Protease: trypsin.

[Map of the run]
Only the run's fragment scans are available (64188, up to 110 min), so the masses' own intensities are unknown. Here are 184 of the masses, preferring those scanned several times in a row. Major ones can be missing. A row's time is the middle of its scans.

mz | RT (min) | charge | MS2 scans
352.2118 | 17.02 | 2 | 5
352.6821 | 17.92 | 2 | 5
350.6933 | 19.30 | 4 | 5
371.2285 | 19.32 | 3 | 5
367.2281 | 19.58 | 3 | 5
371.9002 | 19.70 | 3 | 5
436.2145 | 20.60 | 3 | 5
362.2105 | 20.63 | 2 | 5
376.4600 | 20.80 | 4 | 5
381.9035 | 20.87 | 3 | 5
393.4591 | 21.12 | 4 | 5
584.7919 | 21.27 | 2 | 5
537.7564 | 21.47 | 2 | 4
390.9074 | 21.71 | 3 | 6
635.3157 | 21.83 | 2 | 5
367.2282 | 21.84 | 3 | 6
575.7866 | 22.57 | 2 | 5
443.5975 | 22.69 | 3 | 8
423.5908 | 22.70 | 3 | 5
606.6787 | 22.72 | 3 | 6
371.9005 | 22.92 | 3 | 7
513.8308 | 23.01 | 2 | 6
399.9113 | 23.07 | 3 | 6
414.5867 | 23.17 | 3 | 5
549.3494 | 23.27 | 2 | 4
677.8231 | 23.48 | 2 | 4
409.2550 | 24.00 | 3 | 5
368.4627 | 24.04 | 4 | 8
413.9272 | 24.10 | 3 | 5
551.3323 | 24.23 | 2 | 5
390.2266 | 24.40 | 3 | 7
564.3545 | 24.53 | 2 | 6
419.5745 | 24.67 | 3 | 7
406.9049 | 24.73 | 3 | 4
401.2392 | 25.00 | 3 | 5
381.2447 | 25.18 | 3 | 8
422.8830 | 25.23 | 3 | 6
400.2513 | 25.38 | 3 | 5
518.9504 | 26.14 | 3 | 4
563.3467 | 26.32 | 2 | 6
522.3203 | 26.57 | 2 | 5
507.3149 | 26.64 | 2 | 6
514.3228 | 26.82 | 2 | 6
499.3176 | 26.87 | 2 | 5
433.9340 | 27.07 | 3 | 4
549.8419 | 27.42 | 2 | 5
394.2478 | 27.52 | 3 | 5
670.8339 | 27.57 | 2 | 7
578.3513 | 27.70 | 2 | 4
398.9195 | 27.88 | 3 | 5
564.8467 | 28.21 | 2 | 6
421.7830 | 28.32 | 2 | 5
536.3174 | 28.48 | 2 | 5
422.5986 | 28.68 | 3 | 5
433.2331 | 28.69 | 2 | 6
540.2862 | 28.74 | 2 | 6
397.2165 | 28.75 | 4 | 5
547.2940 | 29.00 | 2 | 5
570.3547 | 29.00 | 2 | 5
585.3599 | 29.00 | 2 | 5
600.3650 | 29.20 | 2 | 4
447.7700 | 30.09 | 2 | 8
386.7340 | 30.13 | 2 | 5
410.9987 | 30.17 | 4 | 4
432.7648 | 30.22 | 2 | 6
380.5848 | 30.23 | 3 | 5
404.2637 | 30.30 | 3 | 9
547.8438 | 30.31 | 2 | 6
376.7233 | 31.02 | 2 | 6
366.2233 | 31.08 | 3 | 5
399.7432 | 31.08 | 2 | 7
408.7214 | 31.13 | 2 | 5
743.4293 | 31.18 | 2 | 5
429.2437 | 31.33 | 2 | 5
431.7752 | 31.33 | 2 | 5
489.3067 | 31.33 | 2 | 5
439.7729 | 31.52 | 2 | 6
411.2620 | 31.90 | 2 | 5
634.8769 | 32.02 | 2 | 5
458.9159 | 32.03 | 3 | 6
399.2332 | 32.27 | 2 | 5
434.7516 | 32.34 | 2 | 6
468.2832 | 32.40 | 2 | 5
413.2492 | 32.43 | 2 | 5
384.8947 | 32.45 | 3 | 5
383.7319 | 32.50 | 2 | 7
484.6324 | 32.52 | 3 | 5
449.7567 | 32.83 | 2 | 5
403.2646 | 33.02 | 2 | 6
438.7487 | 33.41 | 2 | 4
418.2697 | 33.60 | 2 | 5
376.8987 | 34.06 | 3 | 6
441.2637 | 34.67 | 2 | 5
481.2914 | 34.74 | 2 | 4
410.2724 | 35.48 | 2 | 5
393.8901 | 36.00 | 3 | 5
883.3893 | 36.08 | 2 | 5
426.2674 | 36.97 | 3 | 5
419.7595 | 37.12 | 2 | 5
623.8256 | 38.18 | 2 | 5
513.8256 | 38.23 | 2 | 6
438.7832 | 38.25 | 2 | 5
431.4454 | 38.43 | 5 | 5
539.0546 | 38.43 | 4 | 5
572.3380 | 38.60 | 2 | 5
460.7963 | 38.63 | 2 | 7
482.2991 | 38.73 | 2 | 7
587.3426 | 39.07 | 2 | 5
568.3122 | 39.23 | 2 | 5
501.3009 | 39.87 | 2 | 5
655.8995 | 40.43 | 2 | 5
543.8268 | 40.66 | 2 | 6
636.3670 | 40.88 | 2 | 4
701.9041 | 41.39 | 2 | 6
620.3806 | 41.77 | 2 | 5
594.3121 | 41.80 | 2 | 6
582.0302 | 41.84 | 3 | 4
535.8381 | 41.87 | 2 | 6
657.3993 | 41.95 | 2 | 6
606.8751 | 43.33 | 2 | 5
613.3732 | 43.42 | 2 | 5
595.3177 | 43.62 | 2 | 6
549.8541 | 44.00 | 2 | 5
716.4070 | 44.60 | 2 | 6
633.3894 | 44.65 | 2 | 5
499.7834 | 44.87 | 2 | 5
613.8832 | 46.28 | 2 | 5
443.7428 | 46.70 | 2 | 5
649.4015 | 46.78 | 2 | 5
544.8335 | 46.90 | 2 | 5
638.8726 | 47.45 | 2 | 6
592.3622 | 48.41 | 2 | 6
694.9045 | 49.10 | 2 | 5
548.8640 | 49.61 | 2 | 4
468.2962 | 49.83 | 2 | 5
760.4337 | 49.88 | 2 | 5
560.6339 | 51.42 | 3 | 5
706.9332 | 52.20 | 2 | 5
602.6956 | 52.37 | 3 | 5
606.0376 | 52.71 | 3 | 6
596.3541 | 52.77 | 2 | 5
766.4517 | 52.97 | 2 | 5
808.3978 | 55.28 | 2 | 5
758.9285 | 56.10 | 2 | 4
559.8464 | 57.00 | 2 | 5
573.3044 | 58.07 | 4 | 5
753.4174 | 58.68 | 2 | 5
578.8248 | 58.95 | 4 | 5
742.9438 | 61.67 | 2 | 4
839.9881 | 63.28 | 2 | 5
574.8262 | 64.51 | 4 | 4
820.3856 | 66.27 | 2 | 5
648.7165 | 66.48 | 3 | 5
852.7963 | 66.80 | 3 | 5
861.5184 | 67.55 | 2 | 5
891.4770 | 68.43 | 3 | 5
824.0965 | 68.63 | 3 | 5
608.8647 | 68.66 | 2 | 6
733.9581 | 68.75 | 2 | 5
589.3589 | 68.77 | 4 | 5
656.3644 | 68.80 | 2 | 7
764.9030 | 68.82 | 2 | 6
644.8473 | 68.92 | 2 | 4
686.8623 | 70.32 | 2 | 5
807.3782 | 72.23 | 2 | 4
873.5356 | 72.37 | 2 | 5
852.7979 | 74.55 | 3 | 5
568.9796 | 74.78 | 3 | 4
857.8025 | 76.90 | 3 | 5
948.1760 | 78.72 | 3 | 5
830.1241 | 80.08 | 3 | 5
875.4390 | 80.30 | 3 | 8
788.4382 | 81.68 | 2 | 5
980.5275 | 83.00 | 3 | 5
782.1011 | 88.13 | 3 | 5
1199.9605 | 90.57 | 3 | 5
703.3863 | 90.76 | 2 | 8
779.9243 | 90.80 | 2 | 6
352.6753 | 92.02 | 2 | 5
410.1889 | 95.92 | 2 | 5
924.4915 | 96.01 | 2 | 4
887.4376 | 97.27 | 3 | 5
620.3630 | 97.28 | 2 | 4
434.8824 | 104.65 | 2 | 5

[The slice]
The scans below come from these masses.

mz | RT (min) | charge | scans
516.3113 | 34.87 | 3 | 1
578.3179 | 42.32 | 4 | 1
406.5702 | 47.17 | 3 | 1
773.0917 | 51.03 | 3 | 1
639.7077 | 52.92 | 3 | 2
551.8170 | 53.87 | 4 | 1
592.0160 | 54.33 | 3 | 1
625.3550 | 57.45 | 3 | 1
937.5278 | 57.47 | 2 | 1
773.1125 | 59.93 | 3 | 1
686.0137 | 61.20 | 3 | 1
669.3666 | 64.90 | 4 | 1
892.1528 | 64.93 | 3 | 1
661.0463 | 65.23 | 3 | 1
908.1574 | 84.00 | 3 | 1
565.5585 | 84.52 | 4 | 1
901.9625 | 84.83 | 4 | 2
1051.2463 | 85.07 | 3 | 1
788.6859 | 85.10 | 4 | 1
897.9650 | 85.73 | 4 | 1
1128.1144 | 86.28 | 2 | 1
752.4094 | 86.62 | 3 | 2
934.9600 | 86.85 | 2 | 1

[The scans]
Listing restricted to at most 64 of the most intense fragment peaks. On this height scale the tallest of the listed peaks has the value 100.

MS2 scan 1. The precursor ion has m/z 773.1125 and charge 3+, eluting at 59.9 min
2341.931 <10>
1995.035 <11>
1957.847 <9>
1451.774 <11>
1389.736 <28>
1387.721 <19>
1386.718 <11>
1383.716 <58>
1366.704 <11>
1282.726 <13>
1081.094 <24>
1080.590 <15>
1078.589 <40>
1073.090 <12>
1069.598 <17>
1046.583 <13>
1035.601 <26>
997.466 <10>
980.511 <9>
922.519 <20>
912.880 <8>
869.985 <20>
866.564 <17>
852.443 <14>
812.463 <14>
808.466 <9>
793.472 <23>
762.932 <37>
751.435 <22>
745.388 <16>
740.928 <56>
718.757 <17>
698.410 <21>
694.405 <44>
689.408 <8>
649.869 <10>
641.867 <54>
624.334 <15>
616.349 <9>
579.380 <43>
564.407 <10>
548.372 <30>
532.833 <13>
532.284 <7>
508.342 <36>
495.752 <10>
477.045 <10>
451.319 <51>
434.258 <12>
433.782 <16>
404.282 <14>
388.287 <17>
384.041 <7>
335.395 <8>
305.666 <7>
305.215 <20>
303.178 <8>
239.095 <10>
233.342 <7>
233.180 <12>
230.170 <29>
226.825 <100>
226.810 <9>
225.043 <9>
Call: (+304.21)-EK(+304.21)PTW(+31.99)LEVDAGK(+304.21) - 90%
Fragment annotation: 305.215 is whole tag | 433.782 is b2^2+ | 434.258 is b1 | 451.319 is y1 | 508.342 is y2 | 532.833 is b4^2+ | 579.380 is y3 | 641.867 is b5^2+ | 689.408 is b6-H2O^2+ | 694.405 is y4 | 698.410 is b6^2+ | 762.932 is b7^2+ | 793.472 is y5 | 812.463 is b8^2+ | 866.564 is b2 | 869.985 is b9^2+ | 922.519 is y6 | 1035.601 is y7 | 1282.726 is b5 | 1451.774 is y10

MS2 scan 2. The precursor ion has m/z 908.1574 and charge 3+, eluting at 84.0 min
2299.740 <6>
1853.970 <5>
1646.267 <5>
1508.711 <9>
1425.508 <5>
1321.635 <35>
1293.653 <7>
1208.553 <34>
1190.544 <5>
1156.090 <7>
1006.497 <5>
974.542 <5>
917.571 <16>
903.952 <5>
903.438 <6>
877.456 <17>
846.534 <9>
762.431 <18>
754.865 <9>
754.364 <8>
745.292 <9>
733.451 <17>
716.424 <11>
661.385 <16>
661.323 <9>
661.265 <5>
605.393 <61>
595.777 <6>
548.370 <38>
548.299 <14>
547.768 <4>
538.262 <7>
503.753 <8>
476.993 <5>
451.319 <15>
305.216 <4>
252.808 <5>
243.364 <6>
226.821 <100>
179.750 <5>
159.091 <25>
Call: (+304.21)-GADITDESDLWGQIAIQGPK(+304.21) - 99%
Fragment annotation: 159.091 is imm(W) | 305.216 is whole tag | 451.319 is y1 | 548.299 is b3 | 548.370 is y2 | 605.393 is y3 | 661.385 is b4 | 716.424 is y4-NH3 | 733.451 is y4 | 762.431 is b5 | 846.534 is y5 | 877.456 is b6 | 917.571 is y6 | 1006.497 is b7 | 1190.544 is b9-H2O | 1208.553 is b9 | 1293.653 is a10 | 1321.635 is b10

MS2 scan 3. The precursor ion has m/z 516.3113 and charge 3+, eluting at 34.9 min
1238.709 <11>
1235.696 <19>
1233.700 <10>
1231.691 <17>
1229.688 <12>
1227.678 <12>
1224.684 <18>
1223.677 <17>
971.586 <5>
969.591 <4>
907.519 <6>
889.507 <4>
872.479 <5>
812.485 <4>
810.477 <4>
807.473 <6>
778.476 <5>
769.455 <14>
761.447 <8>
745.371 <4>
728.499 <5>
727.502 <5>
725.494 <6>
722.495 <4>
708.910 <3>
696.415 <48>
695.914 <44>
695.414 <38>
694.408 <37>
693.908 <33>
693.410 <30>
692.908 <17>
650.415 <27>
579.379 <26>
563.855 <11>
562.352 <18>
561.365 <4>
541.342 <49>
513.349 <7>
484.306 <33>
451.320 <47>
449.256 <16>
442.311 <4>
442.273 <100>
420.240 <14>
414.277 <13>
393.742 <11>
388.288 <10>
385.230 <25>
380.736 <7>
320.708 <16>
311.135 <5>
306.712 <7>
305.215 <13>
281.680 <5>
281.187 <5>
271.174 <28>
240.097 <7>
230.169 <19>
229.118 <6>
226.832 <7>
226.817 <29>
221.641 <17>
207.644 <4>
Call: (+304.21)-HVVEQAQK(+304.21) - 99%
Fragment annotation: 221.641 is b1^2+ | 229.118 is int. VE | 271.174 is b2^2+ | 281.680 is y2-NH3^2+ | 305.215 is whole tag | 320.708 is b3^2+ | 385.230 is b4^2+ | 414.277 is a1 | 442.273 is b1 | 449.256 is b5^2+ | 451.320 is y1 | 513.349 is a2 | 541.342 is b2 | 561.365 is y2-H2O | 562.352 is y2-NH3 | 579.379 is y2 | 650.415 is y3 | 761.447 is y4-NH3 | 769.455 is b4 | 778.476 is y4 | 889.507 is y5-H2O | 907.519 is y5

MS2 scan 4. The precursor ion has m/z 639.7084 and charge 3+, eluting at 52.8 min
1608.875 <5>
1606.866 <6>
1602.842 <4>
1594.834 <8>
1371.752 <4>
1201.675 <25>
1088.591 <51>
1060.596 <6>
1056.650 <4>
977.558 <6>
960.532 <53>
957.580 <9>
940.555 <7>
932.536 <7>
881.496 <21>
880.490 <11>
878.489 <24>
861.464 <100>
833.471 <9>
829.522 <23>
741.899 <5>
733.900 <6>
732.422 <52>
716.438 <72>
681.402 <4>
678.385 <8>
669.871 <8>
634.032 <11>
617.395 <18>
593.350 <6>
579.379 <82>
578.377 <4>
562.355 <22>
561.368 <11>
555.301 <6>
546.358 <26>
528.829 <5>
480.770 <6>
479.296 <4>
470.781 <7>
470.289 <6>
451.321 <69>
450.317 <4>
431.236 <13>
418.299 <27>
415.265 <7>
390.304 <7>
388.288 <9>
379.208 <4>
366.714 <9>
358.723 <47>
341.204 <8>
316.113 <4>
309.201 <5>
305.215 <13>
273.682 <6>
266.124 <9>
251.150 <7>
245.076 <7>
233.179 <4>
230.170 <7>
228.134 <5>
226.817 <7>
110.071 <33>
Call: (+304.21)-LQADEVQLHQK(+304.21) - 99%
Fragment annotation: 110.071 is imm(H) | 228.134 is int. VQ | 245.076 is int. DE | 251.150 is int. LH | 266.124 is int. HQ | 305.215 is whole tag | 316.113 is int. ADE | 358.723 is y3^2+ | 379.208 is int. QLH | 390.304 is a1 | 415.265 is y4^2+ | 418.299 is b1 | 451.321 is y1 | 470.781 is y5-NH3^2+ | 479.296 is y5^2+ | 528.829 is y6^2+ | 546.358 is b2 | 561.368 is y2-H2O | 562.355 is y2-NH3 | 579.379 is y2 | 593.350 is y7^2+ | 617.395 is b3 | 634.032 is p-NH3^3+ | 669.871 is b9^2+ | 716.438 is y3 | 732.422 is b4 | 733.900 is b10^2+ | 741.899 is y10-NH3^2+ | 829.522 is y4 | 833.471 is a5 | 861.464 is b5 | 932.536 is a6 | 940.555 is y5-NH3 | 957.580 is y5 | 960.532 is b6 | 1056.650 is y6 | 1060.596 is a7 | 1088.591 is b7 | 1201.675 is b8 | 1371.752 is y9

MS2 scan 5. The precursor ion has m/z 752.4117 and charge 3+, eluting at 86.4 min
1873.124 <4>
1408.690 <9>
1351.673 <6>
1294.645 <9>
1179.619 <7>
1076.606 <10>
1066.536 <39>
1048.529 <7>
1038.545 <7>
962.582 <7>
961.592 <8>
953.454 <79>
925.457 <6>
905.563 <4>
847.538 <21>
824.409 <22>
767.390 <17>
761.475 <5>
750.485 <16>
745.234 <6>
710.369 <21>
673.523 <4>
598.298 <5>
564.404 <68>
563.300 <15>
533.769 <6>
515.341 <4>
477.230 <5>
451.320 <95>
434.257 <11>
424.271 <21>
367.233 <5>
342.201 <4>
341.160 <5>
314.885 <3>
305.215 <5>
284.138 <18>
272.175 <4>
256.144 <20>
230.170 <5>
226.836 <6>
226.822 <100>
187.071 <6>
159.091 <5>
Call: (+304.21)-EEFGGELIDGGPWLK(+304.21) - 99%
Fragment annotation: 159.091 is imm(W) | 187.071 is int. GE | 256.144 is int. PW-CO | 284.138 is int. PW | 305.215 is whole tag | 341.160 is int. GPW | 342.201 is int. LID | 367.233 is y3-NH3^2+ | 424.271 is y4^2+ | 434.257 is b1 | 451.320 is y1 | 563.300 is b2 | 564.404 is y2 | 710.369 is b3 | 750.485 is y3 | 767.390 is b4 | 824.409 is b5 | 847.538 is y4 | 925.457 is a6 | 953.454 is b6 | 1038.545 is a7 | 1048.529 is b7-H2O | 1066.536 is b7 | 1076.606 is y7 | 1179.619 is b8 | 1294.645 is b9 | 1351.673 is b10 | 1408.690 is b11

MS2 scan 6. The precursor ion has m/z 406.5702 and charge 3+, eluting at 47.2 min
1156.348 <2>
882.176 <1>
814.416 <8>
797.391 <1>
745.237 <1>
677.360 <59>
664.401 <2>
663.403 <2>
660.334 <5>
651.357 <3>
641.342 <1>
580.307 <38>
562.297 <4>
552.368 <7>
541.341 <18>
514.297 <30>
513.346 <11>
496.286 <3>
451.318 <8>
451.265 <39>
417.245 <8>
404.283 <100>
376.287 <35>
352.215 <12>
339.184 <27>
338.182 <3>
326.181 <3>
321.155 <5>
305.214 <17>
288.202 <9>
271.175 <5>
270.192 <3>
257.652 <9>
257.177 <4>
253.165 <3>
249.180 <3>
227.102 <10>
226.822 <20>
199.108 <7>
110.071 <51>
Call: (+304.21)-VHPELRY - 90%
Fragment annotation: 110.071 is imm(H) | 199.108 is int. PE-CO | 227.102 is int. PE | 270.192 is int. LR | 271.175 is b2^2+ | 305.214 is whole tag | 321.155 is y2-NH3 | 338.182 is y2 | 339.184 is y5^2+ | 376.287 is a1 | 404.283 is b1 | 451.265 is y3 | 496.286 is int. PELR | 513.346 is a2 | 541.341 is b2 | 562.297 is y4-H2O | 580.307 is y4 | 660.334 is y5-NH3 | 677.360 is y5 | 797.391 is y6-NH3 | 814.416 is y6

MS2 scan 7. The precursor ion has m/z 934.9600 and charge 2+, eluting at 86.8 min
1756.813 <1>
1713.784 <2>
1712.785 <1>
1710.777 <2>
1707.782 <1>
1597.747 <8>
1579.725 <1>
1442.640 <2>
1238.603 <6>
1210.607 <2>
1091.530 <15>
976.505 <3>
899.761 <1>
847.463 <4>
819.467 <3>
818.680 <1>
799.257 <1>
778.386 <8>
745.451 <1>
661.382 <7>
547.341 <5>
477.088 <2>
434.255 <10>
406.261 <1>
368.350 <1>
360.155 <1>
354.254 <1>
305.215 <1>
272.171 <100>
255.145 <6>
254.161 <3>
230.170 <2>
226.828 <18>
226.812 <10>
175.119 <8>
Call: (+304.21)-ELNWEDFPFDPR - 99%
Fragment annotation: 175.119 is y1 | 254.161 is y2-H2O | 255.145 is y2-NH3 | 272.171 is y2 | 305.215 is whole tag | 360.155 is int. DFP | 406.261 is a1 | 434.255 is b1 | 547.341 is b2 | 661.382 is b3 | 778.386 is y6 | 819.467 is a4 | 847.463 is b4 | 976.505 is b5 | 1091.530 is b6 | 1210.607 is a7 | 1238.603 is b7 | 1579.725 is b10-H2O | 1597.747 is b10

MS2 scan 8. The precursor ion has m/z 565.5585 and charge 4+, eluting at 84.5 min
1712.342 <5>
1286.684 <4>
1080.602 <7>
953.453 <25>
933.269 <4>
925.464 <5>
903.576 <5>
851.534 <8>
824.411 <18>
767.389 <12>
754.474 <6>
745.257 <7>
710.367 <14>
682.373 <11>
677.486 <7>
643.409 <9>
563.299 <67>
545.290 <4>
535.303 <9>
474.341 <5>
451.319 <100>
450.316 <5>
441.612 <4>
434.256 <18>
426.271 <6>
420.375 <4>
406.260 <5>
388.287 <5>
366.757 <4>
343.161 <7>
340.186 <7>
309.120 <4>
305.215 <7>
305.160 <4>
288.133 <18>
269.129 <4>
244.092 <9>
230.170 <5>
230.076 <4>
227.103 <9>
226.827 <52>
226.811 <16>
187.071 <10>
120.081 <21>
Relative to scan 5, the neutral mass is about 3.99 Da heavier. The peaks in common include scan 5's b1, b2, b3, b4, b5, b6 and y1. Shifted by that mass, divided by the ion's charge: that scan's y3 to 754.474, y4 to 851.534, y4^2+ to 426.271, y7 to 1080.602.
Call: (+304.21)-EEFGGELIDGGPW(+3.99)LK(+304.21) - 90%
Fragment annotation: 120.081 is imm(F) | 187.071 is int. GE | 230.076 is int. DGG | 244.092 is int. GGE | 288.133 is int. PW(+3.99) | 305.215 is whole tag | 343.161 is int. IDGG | 406.260 is a1 | 426.271 is y4^2+ | 434.256 is b1 | 451.319 is y1 | 535.303 is a2 | 545.290 is b2-H2O | 563.299 is b2 | 682.373 is a3 | 710.367 is b3 | 754.474 is y3 | 767.389 is b4 | 824.411 is b5 | 851.534 is y4 | 925.464 is a6 | 953.453 is b6 | 1080.602 is y7

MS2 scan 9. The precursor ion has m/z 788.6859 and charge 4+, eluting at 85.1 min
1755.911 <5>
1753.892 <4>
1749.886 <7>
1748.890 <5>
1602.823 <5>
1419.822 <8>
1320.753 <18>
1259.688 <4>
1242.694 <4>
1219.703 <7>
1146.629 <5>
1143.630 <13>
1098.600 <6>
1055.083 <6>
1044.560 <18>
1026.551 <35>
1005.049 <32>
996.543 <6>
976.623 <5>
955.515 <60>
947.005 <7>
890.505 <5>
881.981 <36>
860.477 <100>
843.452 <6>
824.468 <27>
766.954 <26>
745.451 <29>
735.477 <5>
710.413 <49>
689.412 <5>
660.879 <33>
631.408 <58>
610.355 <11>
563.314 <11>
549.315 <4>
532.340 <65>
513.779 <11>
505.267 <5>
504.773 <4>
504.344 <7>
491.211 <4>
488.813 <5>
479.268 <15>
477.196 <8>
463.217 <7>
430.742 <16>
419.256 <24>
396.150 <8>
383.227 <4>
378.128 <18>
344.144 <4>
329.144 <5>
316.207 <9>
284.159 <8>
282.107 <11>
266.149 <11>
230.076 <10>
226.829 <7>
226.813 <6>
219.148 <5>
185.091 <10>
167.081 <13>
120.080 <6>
Call: (+304.21)-NIVNDPSVVFDDIVTNEQIQK(+304.21)R - 99%
Fragment annotation: 120.080 is imm(F) | 167.081 is int. PS-H2O | 185.091 is int. PS | 230.076 is int. ND | 266.149 is int. PSV-H2O | 284.159 is int. PSV | 329.144 is int. VND | 344.144 is int. DDI | 378.128 is int. FDD | 383.227 is int. PSVV | 419.256 is b1 | 477.196 is int. VFDD | 488.813 is y5^2+ | 491.211 is int. FDDI | 504.344 is a2 | 532.340 is b2 | 610.355 is y7^2+ | 631.408 is b3 | 660.879 is y8^2+ | 710.413 is y9^2+ | 735.477 is y3 | 745.451 is b4 | 766.954 is y10^2+ | 824.468 is y11^2+ | 843.452 is b5-NH3 | 860.477 is b5 | 881.981 is y12^2+ | 947.005 is y13-NH3^2+ | 955.515 is y13^2+ | 976.623 is y5 | 996.543 is y14-NH3^2+ | 1005.049 is y14^2+ | 1026.551 is b7-H2O | 1044.560 is b7 | 1143.630 is b8 | 1146.629 is y17^2+ | 1219.703 is y7 | 1242.694 is b9 | 1320.753 is y8 | 1419.822 is y9

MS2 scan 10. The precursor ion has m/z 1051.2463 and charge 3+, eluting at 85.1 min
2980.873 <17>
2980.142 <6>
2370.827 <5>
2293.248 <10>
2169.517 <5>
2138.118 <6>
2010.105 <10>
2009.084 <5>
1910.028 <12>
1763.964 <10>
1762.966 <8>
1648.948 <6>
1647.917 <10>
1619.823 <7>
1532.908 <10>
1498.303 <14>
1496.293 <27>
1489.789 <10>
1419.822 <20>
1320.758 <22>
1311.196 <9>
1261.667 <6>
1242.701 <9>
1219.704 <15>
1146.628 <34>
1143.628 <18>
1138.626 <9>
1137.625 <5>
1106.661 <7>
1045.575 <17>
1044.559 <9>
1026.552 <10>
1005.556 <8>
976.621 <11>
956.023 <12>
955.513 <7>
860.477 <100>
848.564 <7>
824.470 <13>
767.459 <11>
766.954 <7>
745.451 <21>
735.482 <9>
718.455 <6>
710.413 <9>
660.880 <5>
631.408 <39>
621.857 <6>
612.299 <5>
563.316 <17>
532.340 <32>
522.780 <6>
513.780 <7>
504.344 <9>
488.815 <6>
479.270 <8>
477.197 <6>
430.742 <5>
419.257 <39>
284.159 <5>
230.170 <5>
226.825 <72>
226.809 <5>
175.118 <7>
The same neutral mass as scan 9, at another charge and at about the same time. Recurring here: that scan's y8, y8^2+, y9, y9^2+, y10^2+, y11^2+, y13^2+ and y17^2+.
Call: (+304.21)-NIVNDPSVVFDDIVTNEQIQK(+304.21)R - 99%
Fragment annotation: 175.118 is y1 | 284.159 is int. PSV | 419.257 is b1 | 477.197 is int. VFDD | 488.815 is y5^2+ | 504.344 is a2 | 532.340 is b2 | 631.408 is b3 | 660.880 is y8^2+ | 710.413 is y9^2+ | 718.455 is y3-NH3 | 735.482 is y3 | 745.451 is b4 | 766.954 is y10^2+ | 767.459 is y10^2+ isotope | 824.470 is y11^2+ | 848.564 is y4 | 860.477 is b5 | 955.513 is y13^2+ | 956.023 is y13^2+ isotope | 976.621 is y5 | 1026.552 is b7-H2O | 1044.559 is b7 | 1045.575 is p-NH3^3+ | 1137.625 is y17-H2O^2+ | 1143.628 is b8 | 1146.628 is y17^2+ | 1219.704 is y7 | 1242.701 is b9 | 1320.758 is y8 | 1419.822 is y9 | 1532.908 is y10 | 1619.823 is b12 | 1762.966 is y12 | 1763.964 is y12 isotope | 1910.028 is y13 | 2009.084 is y14 | 2010.105 is y14 isotope

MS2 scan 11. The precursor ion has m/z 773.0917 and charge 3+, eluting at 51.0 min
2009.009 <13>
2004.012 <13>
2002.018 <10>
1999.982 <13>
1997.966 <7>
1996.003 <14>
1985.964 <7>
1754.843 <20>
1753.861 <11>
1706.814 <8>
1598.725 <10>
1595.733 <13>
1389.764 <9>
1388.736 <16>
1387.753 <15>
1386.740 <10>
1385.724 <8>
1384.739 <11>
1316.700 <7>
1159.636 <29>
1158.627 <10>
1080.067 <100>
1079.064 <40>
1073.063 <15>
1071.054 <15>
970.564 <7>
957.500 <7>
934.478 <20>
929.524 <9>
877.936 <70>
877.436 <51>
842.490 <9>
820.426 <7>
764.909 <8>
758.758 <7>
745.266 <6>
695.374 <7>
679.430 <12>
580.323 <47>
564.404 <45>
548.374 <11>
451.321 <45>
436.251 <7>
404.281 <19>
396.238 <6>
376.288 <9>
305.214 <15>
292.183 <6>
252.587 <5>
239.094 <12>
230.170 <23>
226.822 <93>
Call: (+304.21)-VSGSRPVGDTQSYDIK(+304.21) - 99%
Fragment annotation: 305.214 is whole tag | 376.288 is a1 | 396.238 is b5^2+ | 404.281 is b1 | 436.251 is b6-NH3^2+ | 451.321 is y1 | 564.404 is y2 | 580.323 is b9^2+ | 679.430 is y3 | 842.490 is y4 | 877.436 is b14^2+ | 877.936 is b14^2+ isotope | 929.524 is y5 | 957.500 is y15^2+ | 970.564 is b7-NH3 | 1158.627 is y7 | 1159.636 is b9 | 1388.736 is b11 | 1753.861 is b14

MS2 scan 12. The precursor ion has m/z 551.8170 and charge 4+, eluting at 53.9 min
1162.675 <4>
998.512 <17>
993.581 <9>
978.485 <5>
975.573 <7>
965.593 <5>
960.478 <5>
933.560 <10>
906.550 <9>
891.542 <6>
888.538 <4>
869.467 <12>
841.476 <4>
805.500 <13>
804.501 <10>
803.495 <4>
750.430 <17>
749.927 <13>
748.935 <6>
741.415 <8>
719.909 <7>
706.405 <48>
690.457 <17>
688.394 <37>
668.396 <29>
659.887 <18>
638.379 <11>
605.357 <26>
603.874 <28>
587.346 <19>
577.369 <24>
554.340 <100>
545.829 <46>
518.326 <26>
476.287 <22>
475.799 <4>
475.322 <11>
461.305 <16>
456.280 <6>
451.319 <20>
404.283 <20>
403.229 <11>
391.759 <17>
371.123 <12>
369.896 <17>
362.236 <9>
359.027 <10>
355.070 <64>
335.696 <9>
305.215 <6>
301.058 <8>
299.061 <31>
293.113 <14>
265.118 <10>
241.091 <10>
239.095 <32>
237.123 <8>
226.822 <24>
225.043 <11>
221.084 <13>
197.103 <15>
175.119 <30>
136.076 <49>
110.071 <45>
Call: (+304.21)-VGGSTYQ(+0.98)VPVEVRPVRR - 99%
Fragment annotation: 136.076 is imm(Y) | 175.119 is y1 | 237.123 is int. TY-CO | 265.118 is int. TY | 293.113 is int. YQ(+0.98) | 305.215 is whole tag | 369.896 is y9^3+ | 391.759 is y6^2+ | 404.283 is b1 | 456.280 is y7^2+ | 461.305 is b2 | 518.326 is b3 | 545.829 is y9-NH3^2+ | 554.340 is y9^2+ | 587.346 is b4-H2O | 603.874 is y10^2+ | 605.357 is b4 | 659.887 is y11-NH3^2+ | 668.396 is y11^2+ | 688.394 is b5-H2O | 706.405 is b5 | 741.415 is y12-NH3^2+ | 749.927 is y12^2+ | 750.430 is y12^2+ isotope | 841.476 is a6 | 869.467 is b6 | 998.512 is b7

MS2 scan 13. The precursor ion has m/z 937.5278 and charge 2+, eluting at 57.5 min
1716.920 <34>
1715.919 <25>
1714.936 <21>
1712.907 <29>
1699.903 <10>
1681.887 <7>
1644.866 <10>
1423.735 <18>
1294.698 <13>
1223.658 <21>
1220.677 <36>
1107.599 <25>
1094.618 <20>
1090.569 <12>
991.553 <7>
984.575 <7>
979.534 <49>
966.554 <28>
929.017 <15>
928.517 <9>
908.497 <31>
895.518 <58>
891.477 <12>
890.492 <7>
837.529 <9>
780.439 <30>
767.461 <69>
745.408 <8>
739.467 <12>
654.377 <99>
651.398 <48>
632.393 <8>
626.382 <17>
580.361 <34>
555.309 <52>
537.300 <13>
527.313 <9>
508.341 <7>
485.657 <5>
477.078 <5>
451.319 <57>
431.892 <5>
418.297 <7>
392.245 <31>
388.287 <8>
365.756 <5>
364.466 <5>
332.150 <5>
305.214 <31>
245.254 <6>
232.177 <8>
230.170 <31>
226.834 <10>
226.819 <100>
Call: (+304.21)-SYVLQAQEAEK(+304.21) - 99%
Fragment annotation: 305.214 is whole tag | 392.245 is b1 | 451.319 is y1 | 527.313 is a2 | 537.300 is b2-H2O | 555.309 is b2 | 580.361 is y2 | 626.382 is a3 | 651.398 is y3 | 654.377 is b3 | 739.467 is a4 | 767.461 is b4 | 780.439 is y4 | 890.492 is y5-H2O | 891.477 is y5-NH3 | 895.518 is b5 | 908.497 is y5 | 928.517 is p-H2O^2+ | 929.017 is p-NH3^2+ | 966.554 is b6 | 979.534 is y6 | 1090.569 is y7-NH3 | 1094.618 is b7 | 1107.599 is y7 | 1220.677 is y8 | 1223.658 is b8 | 1294.698 is b9 | 1423.735 is b10

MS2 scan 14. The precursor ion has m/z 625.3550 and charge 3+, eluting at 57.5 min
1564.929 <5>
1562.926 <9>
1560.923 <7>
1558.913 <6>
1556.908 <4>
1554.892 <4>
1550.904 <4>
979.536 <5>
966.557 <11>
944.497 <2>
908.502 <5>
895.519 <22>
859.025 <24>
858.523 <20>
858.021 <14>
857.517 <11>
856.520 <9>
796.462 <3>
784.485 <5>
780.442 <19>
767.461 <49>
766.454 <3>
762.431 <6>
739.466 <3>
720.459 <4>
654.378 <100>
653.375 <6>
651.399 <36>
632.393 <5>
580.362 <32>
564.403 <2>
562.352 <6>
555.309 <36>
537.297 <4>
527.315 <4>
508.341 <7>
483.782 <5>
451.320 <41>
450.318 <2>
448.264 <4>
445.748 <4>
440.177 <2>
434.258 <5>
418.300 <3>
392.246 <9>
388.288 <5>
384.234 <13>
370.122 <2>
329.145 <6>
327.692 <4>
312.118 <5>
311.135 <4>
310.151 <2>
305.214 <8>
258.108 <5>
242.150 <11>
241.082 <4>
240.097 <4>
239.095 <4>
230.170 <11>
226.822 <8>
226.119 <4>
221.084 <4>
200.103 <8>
Same neutral mass as scan 13, at another charge and at about the same time. Shared peaks include scan 13's b5, b6, y1, y2, y3, y4, y5 and y6.
Call: (+304.21)-SYVLQAQEAEK(+304.21) - 99%
Fragment annotation: 200.103 is int. QA | 240.097 is int. QE-H2O | 242.150 is int. LQ | 258.108 is int. QE | 305.214 is whole tag | 311.135 is int. AQE-H2O | 329.145 is int. AQE | 392.246 is b1 | 445.748 is y5-H2O^2+ | 451.320 is y1 | 527.315 is a2 | 537.297 is b2-H2O | 555.309 is b2 | 562.352 is y2-H2O | 580.362 is y2 | 651.399 is y3 | 654.378 is b3 | 739.466 is a4 | 762.431 is y4-H2O | 767.461 is b4 | 780.442 is y4 | 895.519 is b5 | 908.502 is y5 | 966.557 is b6 | 979.536 is y6

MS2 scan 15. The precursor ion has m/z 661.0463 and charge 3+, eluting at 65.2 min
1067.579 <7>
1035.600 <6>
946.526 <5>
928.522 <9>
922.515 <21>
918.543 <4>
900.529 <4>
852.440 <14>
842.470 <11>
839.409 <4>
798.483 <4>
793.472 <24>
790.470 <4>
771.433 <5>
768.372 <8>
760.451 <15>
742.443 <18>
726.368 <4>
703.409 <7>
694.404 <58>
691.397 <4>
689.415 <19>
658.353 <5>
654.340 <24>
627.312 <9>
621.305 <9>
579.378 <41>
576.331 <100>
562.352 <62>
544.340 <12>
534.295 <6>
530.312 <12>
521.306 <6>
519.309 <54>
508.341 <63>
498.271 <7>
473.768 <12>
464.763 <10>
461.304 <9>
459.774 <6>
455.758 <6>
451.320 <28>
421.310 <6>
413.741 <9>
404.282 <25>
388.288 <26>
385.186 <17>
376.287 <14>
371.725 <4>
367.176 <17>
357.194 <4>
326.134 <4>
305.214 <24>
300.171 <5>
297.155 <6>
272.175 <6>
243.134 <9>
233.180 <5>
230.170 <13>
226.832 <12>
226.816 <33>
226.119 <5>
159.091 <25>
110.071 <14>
Relative to scan 1, the neutral mass is about 336.20 Da lighter. Shared peaks include scan 1's y1, y2, y3, y4, y5, y6 and y7. Shifted by that mass, divided by the ion's charge: that scan's b5 to 946.526, b5^2+ to 473.768, b6^2+ to 530.312.
Call: EK(+304.21)PTWLEVDAGK(+304.21) - 99%
Fragment annotation: 159.091 is imm(W) | 243.134 is int. LE | 272.175 is int. WL-CO | 300.171 is int. WL | 305.214 is whole tag | 367.176 is int. PTW-H2O | 371.725 is b4-H2O^2+ | 385.186 is int. PTW | 451.320 is y1 | 464.763 is b5-H2O^2+ | 473.768 is b5^2+ | 498.271 is int. PTWL | 508.341 is y2 | 521.306 is b6-H2O^2+ | 530.312 is b6^2+ | 544.340 is b2-H2O | 562.352 is b2 | 579.378 is y3 | 627.312 is int. PTWLE | 694.404 is y4 | 742.443 is b4-H2O | 760.451 is b4 | 793.472 is y5 | 922.515 is y6 | 928.522 is b5-H2O | 946.526 is b5 | 1035.600 is y7

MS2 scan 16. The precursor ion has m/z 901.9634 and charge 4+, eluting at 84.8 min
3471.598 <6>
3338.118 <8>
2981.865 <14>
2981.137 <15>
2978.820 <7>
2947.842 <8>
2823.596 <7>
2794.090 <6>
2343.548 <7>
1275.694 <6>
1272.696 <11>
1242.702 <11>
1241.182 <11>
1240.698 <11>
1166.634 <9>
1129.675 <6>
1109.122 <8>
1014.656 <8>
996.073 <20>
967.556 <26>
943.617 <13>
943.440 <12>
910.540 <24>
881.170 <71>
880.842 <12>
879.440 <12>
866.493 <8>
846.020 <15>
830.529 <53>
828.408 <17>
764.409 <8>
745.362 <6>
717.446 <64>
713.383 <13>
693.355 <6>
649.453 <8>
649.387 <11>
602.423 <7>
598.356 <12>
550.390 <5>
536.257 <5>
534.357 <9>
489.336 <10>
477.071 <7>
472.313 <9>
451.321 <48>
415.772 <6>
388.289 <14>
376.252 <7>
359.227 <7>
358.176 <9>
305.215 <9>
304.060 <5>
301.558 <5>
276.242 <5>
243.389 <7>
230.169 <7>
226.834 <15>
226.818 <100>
Call: (+304.21)-ALLDILADEK(+304.21)ENGPEDTTQDDDM(+15.99)K(+304.21) - 99%
Fragment annotation: 305.215 is whole tag | 376.252 is b1 | 451.321 is y1 | 489.336 is b2 | 534.357 is y2-CH4SO | 536.257 is y6^2+ | 598.356 is y2 | 602.423 is b3 | 649.387 is y3-CH4SO | 713.383 is y3 | 717.446 is b4 | 764.409 is y4-CH4SO | 828.408 is y4 | 830.529 is b5 | 846.020 is b10^2+ | 879.440 is y5-CH4SO | 910.540 is b11^2+ | 943.440 is y5 | 943.617 is b6 | 967.556 is b12^2+ | 996.073 is b13^2+ | 1014.656 is b7 | 1109.122 is b15^2+ | 1129.675 is b8 | 1166.634 is b16^2+ | 1240.698 is b9-H2O

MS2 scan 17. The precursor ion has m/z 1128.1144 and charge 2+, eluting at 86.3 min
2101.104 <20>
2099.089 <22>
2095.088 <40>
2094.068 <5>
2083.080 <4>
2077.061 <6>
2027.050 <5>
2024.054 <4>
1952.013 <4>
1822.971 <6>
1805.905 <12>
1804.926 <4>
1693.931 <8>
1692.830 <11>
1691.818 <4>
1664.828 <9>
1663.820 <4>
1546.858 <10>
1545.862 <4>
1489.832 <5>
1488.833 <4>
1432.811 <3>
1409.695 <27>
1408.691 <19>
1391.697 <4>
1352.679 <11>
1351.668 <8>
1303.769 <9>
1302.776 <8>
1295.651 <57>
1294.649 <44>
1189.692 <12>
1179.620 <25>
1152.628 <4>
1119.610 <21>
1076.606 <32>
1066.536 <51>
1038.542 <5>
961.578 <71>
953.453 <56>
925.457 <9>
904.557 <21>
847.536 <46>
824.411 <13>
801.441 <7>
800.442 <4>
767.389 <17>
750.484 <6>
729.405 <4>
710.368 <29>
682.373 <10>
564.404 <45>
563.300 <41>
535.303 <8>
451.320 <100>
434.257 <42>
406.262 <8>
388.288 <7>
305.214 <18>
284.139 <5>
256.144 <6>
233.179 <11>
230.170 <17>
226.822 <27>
The same neutral mass as scan 5, in a different charge state and at about the same time. Shared peaks include scan 5's b9, b10, b11, y1, y2, y3, y4 and y7.
Call: (+304.21)-EEFGGELIDGGPWLK(+304.21) - 99%
Fragment annotation: 256.144 is int. PW-CO | 284.139 is int. PW | 305.214 is whole tag | 406.262 is a1 | 434.257 is b1 | 451.320 is y1 | 535.303 is a2 | 563.300 is b2 | 564.404 is y2 | 682.373 is a3 | 710.368 is b3 | 750.484 is y3 | 767.389 is b4 | 824.411 is b5 | 847.536 is y4 | 904.557 is y5 | 925.457 is a6 | 953.453 is b6 | 961.578 is y6 | 1038.542 is a7 | 1066.536 is b7 | 1076.606 is y7 | 1119.610 is p-NH3^2+ | 1179.620 is b8 | 1189.692 is y8 | 1294.649 is b9 | 1295.651 is b9 isotope | 1302.776 is y9 | 1303.769 is y9 isotope | 1351.668 is b10 | 1352.679 is b10 isotope | 1408.691 is b11 | 1409.695 is b11 isotope | 1488.833 is y11 | 1489.832 is y11 isotope | 1545.862 is y12 | 1663.820 is a13 | 1691.818 is b13

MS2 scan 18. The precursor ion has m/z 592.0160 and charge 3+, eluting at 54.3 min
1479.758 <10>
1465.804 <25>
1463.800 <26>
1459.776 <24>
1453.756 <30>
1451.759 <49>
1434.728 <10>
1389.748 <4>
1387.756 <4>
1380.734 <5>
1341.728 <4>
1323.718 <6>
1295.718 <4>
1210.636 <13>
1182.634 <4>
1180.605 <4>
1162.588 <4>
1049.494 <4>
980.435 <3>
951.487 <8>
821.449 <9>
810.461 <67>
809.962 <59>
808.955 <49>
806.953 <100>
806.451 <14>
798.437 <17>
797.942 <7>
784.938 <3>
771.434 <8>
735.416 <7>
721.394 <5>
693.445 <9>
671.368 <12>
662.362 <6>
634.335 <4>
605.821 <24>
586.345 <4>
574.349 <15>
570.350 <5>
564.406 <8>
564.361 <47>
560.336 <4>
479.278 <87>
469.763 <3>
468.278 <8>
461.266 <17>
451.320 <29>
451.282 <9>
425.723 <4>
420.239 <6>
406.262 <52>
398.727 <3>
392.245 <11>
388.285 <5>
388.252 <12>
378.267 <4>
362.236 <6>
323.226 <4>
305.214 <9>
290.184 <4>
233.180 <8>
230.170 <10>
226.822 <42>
Call: (+304.21)-YNRETLEIK(+304.21) - 90%
Fragment annotation: 305.214 is whole tag | 425.723 is b4-NH3^2+ | 451.320 is y1 | 468.278 is b1 | 564.406 is y2 | 586.345 is p-NH3^3+ | 605.821 is b7^2+ | 662.362 is b8^2+ | 693.445 is y3 | 721.394 is b3-NH3 | 951.487 is b5-NH3 | 1182.634 is a7 | 1210.636 is b7 | 1295.718 is a8 | 1323.718 is b8

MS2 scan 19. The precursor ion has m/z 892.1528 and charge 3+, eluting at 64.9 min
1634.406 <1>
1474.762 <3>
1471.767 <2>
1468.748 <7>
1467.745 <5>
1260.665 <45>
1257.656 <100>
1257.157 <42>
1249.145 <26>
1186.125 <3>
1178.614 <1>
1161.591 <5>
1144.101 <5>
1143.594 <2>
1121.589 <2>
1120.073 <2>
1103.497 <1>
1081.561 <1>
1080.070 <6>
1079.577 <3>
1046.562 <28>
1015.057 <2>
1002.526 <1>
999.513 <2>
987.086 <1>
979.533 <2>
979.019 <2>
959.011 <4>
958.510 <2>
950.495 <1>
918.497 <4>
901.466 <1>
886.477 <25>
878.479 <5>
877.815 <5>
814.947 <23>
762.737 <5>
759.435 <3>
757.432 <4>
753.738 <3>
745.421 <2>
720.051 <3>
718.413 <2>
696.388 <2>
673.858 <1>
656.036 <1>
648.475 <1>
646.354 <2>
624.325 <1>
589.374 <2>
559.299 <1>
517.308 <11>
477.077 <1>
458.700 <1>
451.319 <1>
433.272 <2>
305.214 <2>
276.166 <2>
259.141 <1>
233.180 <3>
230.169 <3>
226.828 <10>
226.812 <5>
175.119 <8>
Call: (+304.21)-QREAEYK(+304.21)DWTIEQITR - 99%
Fragment annotation: 175.119 is y1 | 259.141 is y2-NH3 | 276.166 is y2 | 305.214 is whole tag | 433.272 is b1 | 517.308 is y4 | 589.374 is b2 | 646.354 is y5 | 718.413 is b3 | 757.432 is b7^2+ | 759.435 is y6 | 814.947 is b8^2+ | 886.477 is p-NH3^3+ | 901.466 is b5-NH3 | 918.497 is b5 | 958.510 is b10^2+ | 959.011 is b10^2+ isotope | 979.019 is y13^2+ | 1015.057 is b11^2+ | 1046.562 is y8 | 1079.577 is b12^2+ | 1080.070 is b12^2+ isotope | 1081.561 is b6 | 1121.589 is y15^2+ | 1143.594 is b13^2+ | 1161.591 is y9

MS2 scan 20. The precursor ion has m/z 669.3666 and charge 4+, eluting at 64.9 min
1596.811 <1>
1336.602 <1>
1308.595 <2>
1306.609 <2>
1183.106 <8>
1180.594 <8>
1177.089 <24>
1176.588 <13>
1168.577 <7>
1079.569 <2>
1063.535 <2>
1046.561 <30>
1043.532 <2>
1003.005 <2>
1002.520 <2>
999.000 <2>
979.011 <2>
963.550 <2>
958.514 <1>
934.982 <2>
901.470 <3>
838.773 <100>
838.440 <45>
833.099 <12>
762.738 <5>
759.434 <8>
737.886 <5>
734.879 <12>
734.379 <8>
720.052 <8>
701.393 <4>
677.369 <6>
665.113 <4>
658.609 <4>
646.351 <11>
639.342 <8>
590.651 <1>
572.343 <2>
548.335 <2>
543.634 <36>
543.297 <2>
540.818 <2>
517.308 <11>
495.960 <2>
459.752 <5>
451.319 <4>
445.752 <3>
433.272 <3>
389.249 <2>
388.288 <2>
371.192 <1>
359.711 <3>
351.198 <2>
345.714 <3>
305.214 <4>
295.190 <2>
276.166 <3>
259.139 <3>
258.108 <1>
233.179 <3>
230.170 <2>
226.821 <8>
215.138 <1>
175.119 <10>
The same neutral mass as scan 19, at another charge and at about the same time. Recurring here: that scan's b12^2+, y1, y2, y4, y5, y6, y8 and y13^2+.
Call: (+304.21)-QREAEYK(+304.21)DWTIEQITR - 99%
Fragment annotation: 175.119 is y1 | 259.139 is y2-NH3 | 276.166 is y2 | 295.190 is b2^2+ | 305.214 is whole tag | 351.198 is b3-NH3^2+ | 359.711 is b3^2+ | 371.192 is int. IEQ | 389.249 is y3 | 433.272 is b1 | 459.752 is b5^2+ | 517.308 is y4 | 543.634 is b8^3+ | 572.343 is b2-NH3 | 639.342 is b10^3+ | 646.351 is y5 | 665.113 is p-NH3^4+ | 701.393 is b3-NH3 | 720.052 is b12^3+ | 759.434 is y6 | 762.738 is b13^3+ | 901.470 is b5-NH3 | 934.982 is y12-NH3^2+ | 958.514 is b10^2+ | 979.011 is y13^2+ | 1043.532 is y14^2+ | 1046.561 is y8 | 1079.569 is b12^2+

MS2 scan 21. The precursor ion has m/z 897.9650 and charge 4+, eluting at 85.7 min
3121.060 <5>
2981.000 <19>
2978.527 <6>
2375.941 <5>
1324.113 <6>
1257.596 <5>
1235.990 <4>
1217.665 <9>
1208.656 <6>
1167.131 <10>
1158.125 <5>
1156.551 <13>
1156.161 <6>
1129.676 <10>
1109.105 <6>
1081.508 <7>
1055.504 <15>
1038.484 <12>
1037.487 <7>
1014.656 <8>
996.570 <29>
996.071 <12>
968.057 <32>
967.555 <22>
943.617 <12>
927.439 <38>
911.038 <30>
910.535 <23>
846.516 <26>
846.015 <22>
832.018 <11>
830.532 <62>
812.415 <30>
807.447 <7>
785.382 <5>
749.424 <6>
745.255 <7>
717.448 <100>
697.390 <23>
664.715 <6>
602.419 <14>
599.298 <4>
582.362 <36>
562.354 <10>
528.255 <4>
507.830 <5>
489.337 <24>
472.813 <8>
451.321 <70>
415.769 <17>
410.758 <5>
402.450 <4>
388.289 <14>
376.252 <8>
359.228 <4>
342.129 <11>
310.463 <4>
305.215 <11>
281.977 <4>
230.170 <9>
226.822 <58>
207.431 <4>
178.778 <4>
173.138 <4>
Compared with scan 16, the neutral mass is about 15.99 Da lighter. Recurring here: scan 16's b7, b8, b10^2+, b11^2+, b12^2+, b13^2+, b15^2+ and y1. Shifted by that mass, divided by the ion's charge: scan 16's y2 to 582.362, y3 to 697.390, y4 to 812.415, y5 to 927.439, y6^2+ to 528.255.
Call: (+304.21)-ALLDILADEK(+304.21)ENGPEDTTQDDDMK(+304.21) - 99%
Fragment annotation: 305.215 is whole tag | 342.129 is int. PED | 376.252 is b1 | 451.321 is y1 | 489.337 is b2 | 528.255 is y6^2+ | 562.354 is int. EK(+304.21) | 582.362 is y2 | 602.419 is b3 | 697.390 is y3 | 717.448 is b4 | 812.415 is y4 | 830.532 is b5 | 846.015 is b10^2+ | 846.516 is b10^2+ isotope | 910.535 is b11^2+ | 911.038 is b11^2+ isotope | 927.439 is y5 | 943.617 is b6 | 967.555 is b12^2+ | 968.057 is b12^2+ isotope | 996.071 is b13^2+ | 996.570 is b13^2+ isotope | 1014.656 is b7 | 1037.487 is y6-H2O | 1038.484 is y6-NH3 | 1055.504 is y6 | 1109.105 is b15^2+ | 1129.676 is b8 | 1156.551 is y7 | 1158.125 is b16-NH3^2+ | 1208.656 is b17-NH3^2+ | 1257.596 is y8

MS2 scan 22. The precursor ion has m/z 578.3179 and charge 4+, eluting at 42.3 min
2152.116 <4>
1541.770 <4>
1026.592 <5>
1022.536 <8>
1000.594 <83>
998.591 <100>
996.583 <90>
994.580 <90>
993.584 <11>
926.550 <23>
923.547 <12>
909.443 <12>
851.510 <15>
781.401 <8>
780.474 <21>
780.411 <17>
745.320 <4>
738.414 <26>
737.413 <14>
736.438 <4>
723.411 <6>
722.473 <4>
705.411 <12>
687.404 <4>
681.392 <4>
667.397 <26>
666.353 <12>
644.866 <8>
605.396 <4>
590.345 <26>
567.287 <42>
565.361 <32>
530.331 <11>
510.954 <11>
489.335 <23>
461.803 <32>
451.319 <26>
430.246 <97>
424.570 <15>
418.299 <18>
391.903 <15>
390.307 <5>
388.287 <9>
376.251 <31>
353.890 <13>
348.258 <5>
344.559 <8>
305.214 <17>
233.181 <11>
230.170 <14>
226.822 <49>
Call: (+304.21)-AGGK(+304.21)HNDLENVGYTAR - 99%
Fragment annotation: 305.214 is whole tag | 348.258 is a1 | 353.890 is b5^3+ | 376.251 is b1 | 391.903 is b6^3+ | 430.246 is b7^3+ | 461.803 is b4^2+ | 510.954 is b9^3+ | 530.331 is b5^2+ | 567.287 is y5 | 644.866 is b7^2+ | 666.353 is y6 | 909.443 is y8 | 1022.536 is y9

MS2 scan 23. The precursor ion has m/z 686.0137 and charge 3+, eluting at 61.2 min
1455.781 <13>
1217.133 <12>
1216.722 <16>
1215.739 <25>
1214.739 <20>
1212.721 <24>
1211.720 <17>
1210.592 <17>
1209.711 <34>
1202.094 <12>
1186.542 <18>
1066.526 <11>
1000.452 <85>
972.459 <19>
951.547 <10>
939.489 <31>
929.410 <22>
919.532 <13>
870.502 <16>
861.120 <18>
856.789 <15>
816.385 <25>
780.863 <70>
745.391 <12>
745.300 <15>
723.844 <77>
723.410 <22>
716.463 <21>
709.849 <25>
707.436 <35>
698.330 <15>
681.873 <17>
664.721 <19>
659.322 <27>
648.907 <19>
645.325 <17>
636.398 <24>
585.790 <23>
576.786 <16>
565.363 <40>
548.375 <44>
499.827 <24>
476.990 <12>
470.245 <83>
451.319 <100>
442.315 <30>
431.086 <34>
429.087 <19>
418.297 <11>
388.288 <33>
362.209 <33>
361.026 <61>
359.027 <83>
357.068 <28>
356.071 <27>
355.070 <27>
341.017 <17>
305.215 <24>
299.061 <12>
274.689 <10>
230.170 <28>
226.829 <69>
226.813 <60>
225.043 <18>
Call: (+304.21)-DYDSSGAWYAANK(+304.21) - 99%
Fragment annotation: 305.215 is whole tag | 451.319 is y1 | 565.363 is y2 | 636.398 is y3 | 698.330 is b3 | 707.436 is y4 | 870.502 is y5 | 929.410 is b6 | 972.459 is a7 | 1000.452 is b7

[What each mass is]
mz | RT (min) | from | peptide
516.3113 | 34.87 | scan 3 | (+304.21)-HVVEQAQK(+304.21)
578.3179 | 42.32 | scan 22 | (+304.21)-AGGK(+304.21)HNDLENVGYTAR
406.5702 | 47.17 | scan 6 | (+304.21)-VHPELRY
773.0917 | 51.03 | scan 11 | (+304.21)-VSGSRPVGDTQSYDIK(+304.21)
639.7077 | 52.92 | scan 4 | (+304.21)-LQADEVQLHQK(+304.21)
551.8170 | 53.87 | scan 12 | (+304.21)-VGGSTYQ(+0.98)VPVEVRPVRR
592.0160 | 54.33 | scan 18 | (+304.21)-YNRETLEIK(+304.21)
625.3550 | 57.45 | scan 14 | (+304.21)-SYVLQAQEAEK(+304.21)
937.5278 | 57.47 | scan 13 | (+304.21)-SYVLQAQEAEK(+304.21)
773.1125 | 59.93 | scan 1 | (+304.21)-EK(+304.21)PTW(+31.99)LEVDAGK(+304.21)
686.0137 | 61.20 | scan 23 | (+304.21)-DYDSSGAWYAANK(+304.21)
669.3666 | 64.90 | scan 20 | (+304.21)-QREAEYK(+304.21)DWTIEQITR
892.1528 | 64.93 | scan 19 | (+304.21)-QREAEYK(+304.21)DWTIEQITR
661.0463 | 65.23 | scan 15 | EK(+304.21)PTWLEVDAGK(+304.21)
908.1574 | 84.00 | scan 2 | (+304.21)-GADITDESDLWGQIAIQGPK(+304.21)
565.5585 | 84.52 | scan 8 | (+304.21)-EEFGGELIDGGPW(+3.99)LK(+304.21)
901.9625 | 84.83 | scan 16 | (+304.21)-ALLDILADEK(+304.21)ENGPEDTTQDDDM(+15.99)K(+304.21)
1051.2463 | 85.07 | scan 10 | (+304.21)-NIVNDPSVVFDDIVTNEQIQK(+304.21)R
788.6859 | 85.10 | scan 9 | (+304.21)-NIVNDPSVVFDDIVTNEQIQK(+304.21)R
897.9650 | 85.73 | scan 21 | (+304.21)-ALLDILADEK(+304.21)ENGPEDTTQDDDMK(+304.21)
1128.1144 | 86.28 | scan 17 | (+304.21)-EEFGGELIDGGPWLK(+304.21)
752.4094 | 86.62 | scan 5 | (+304.21)-EEFGGELIDGGPWLK(+304.21)
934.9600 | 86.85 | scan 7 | (+304.21)-ELNWEDFPFDPR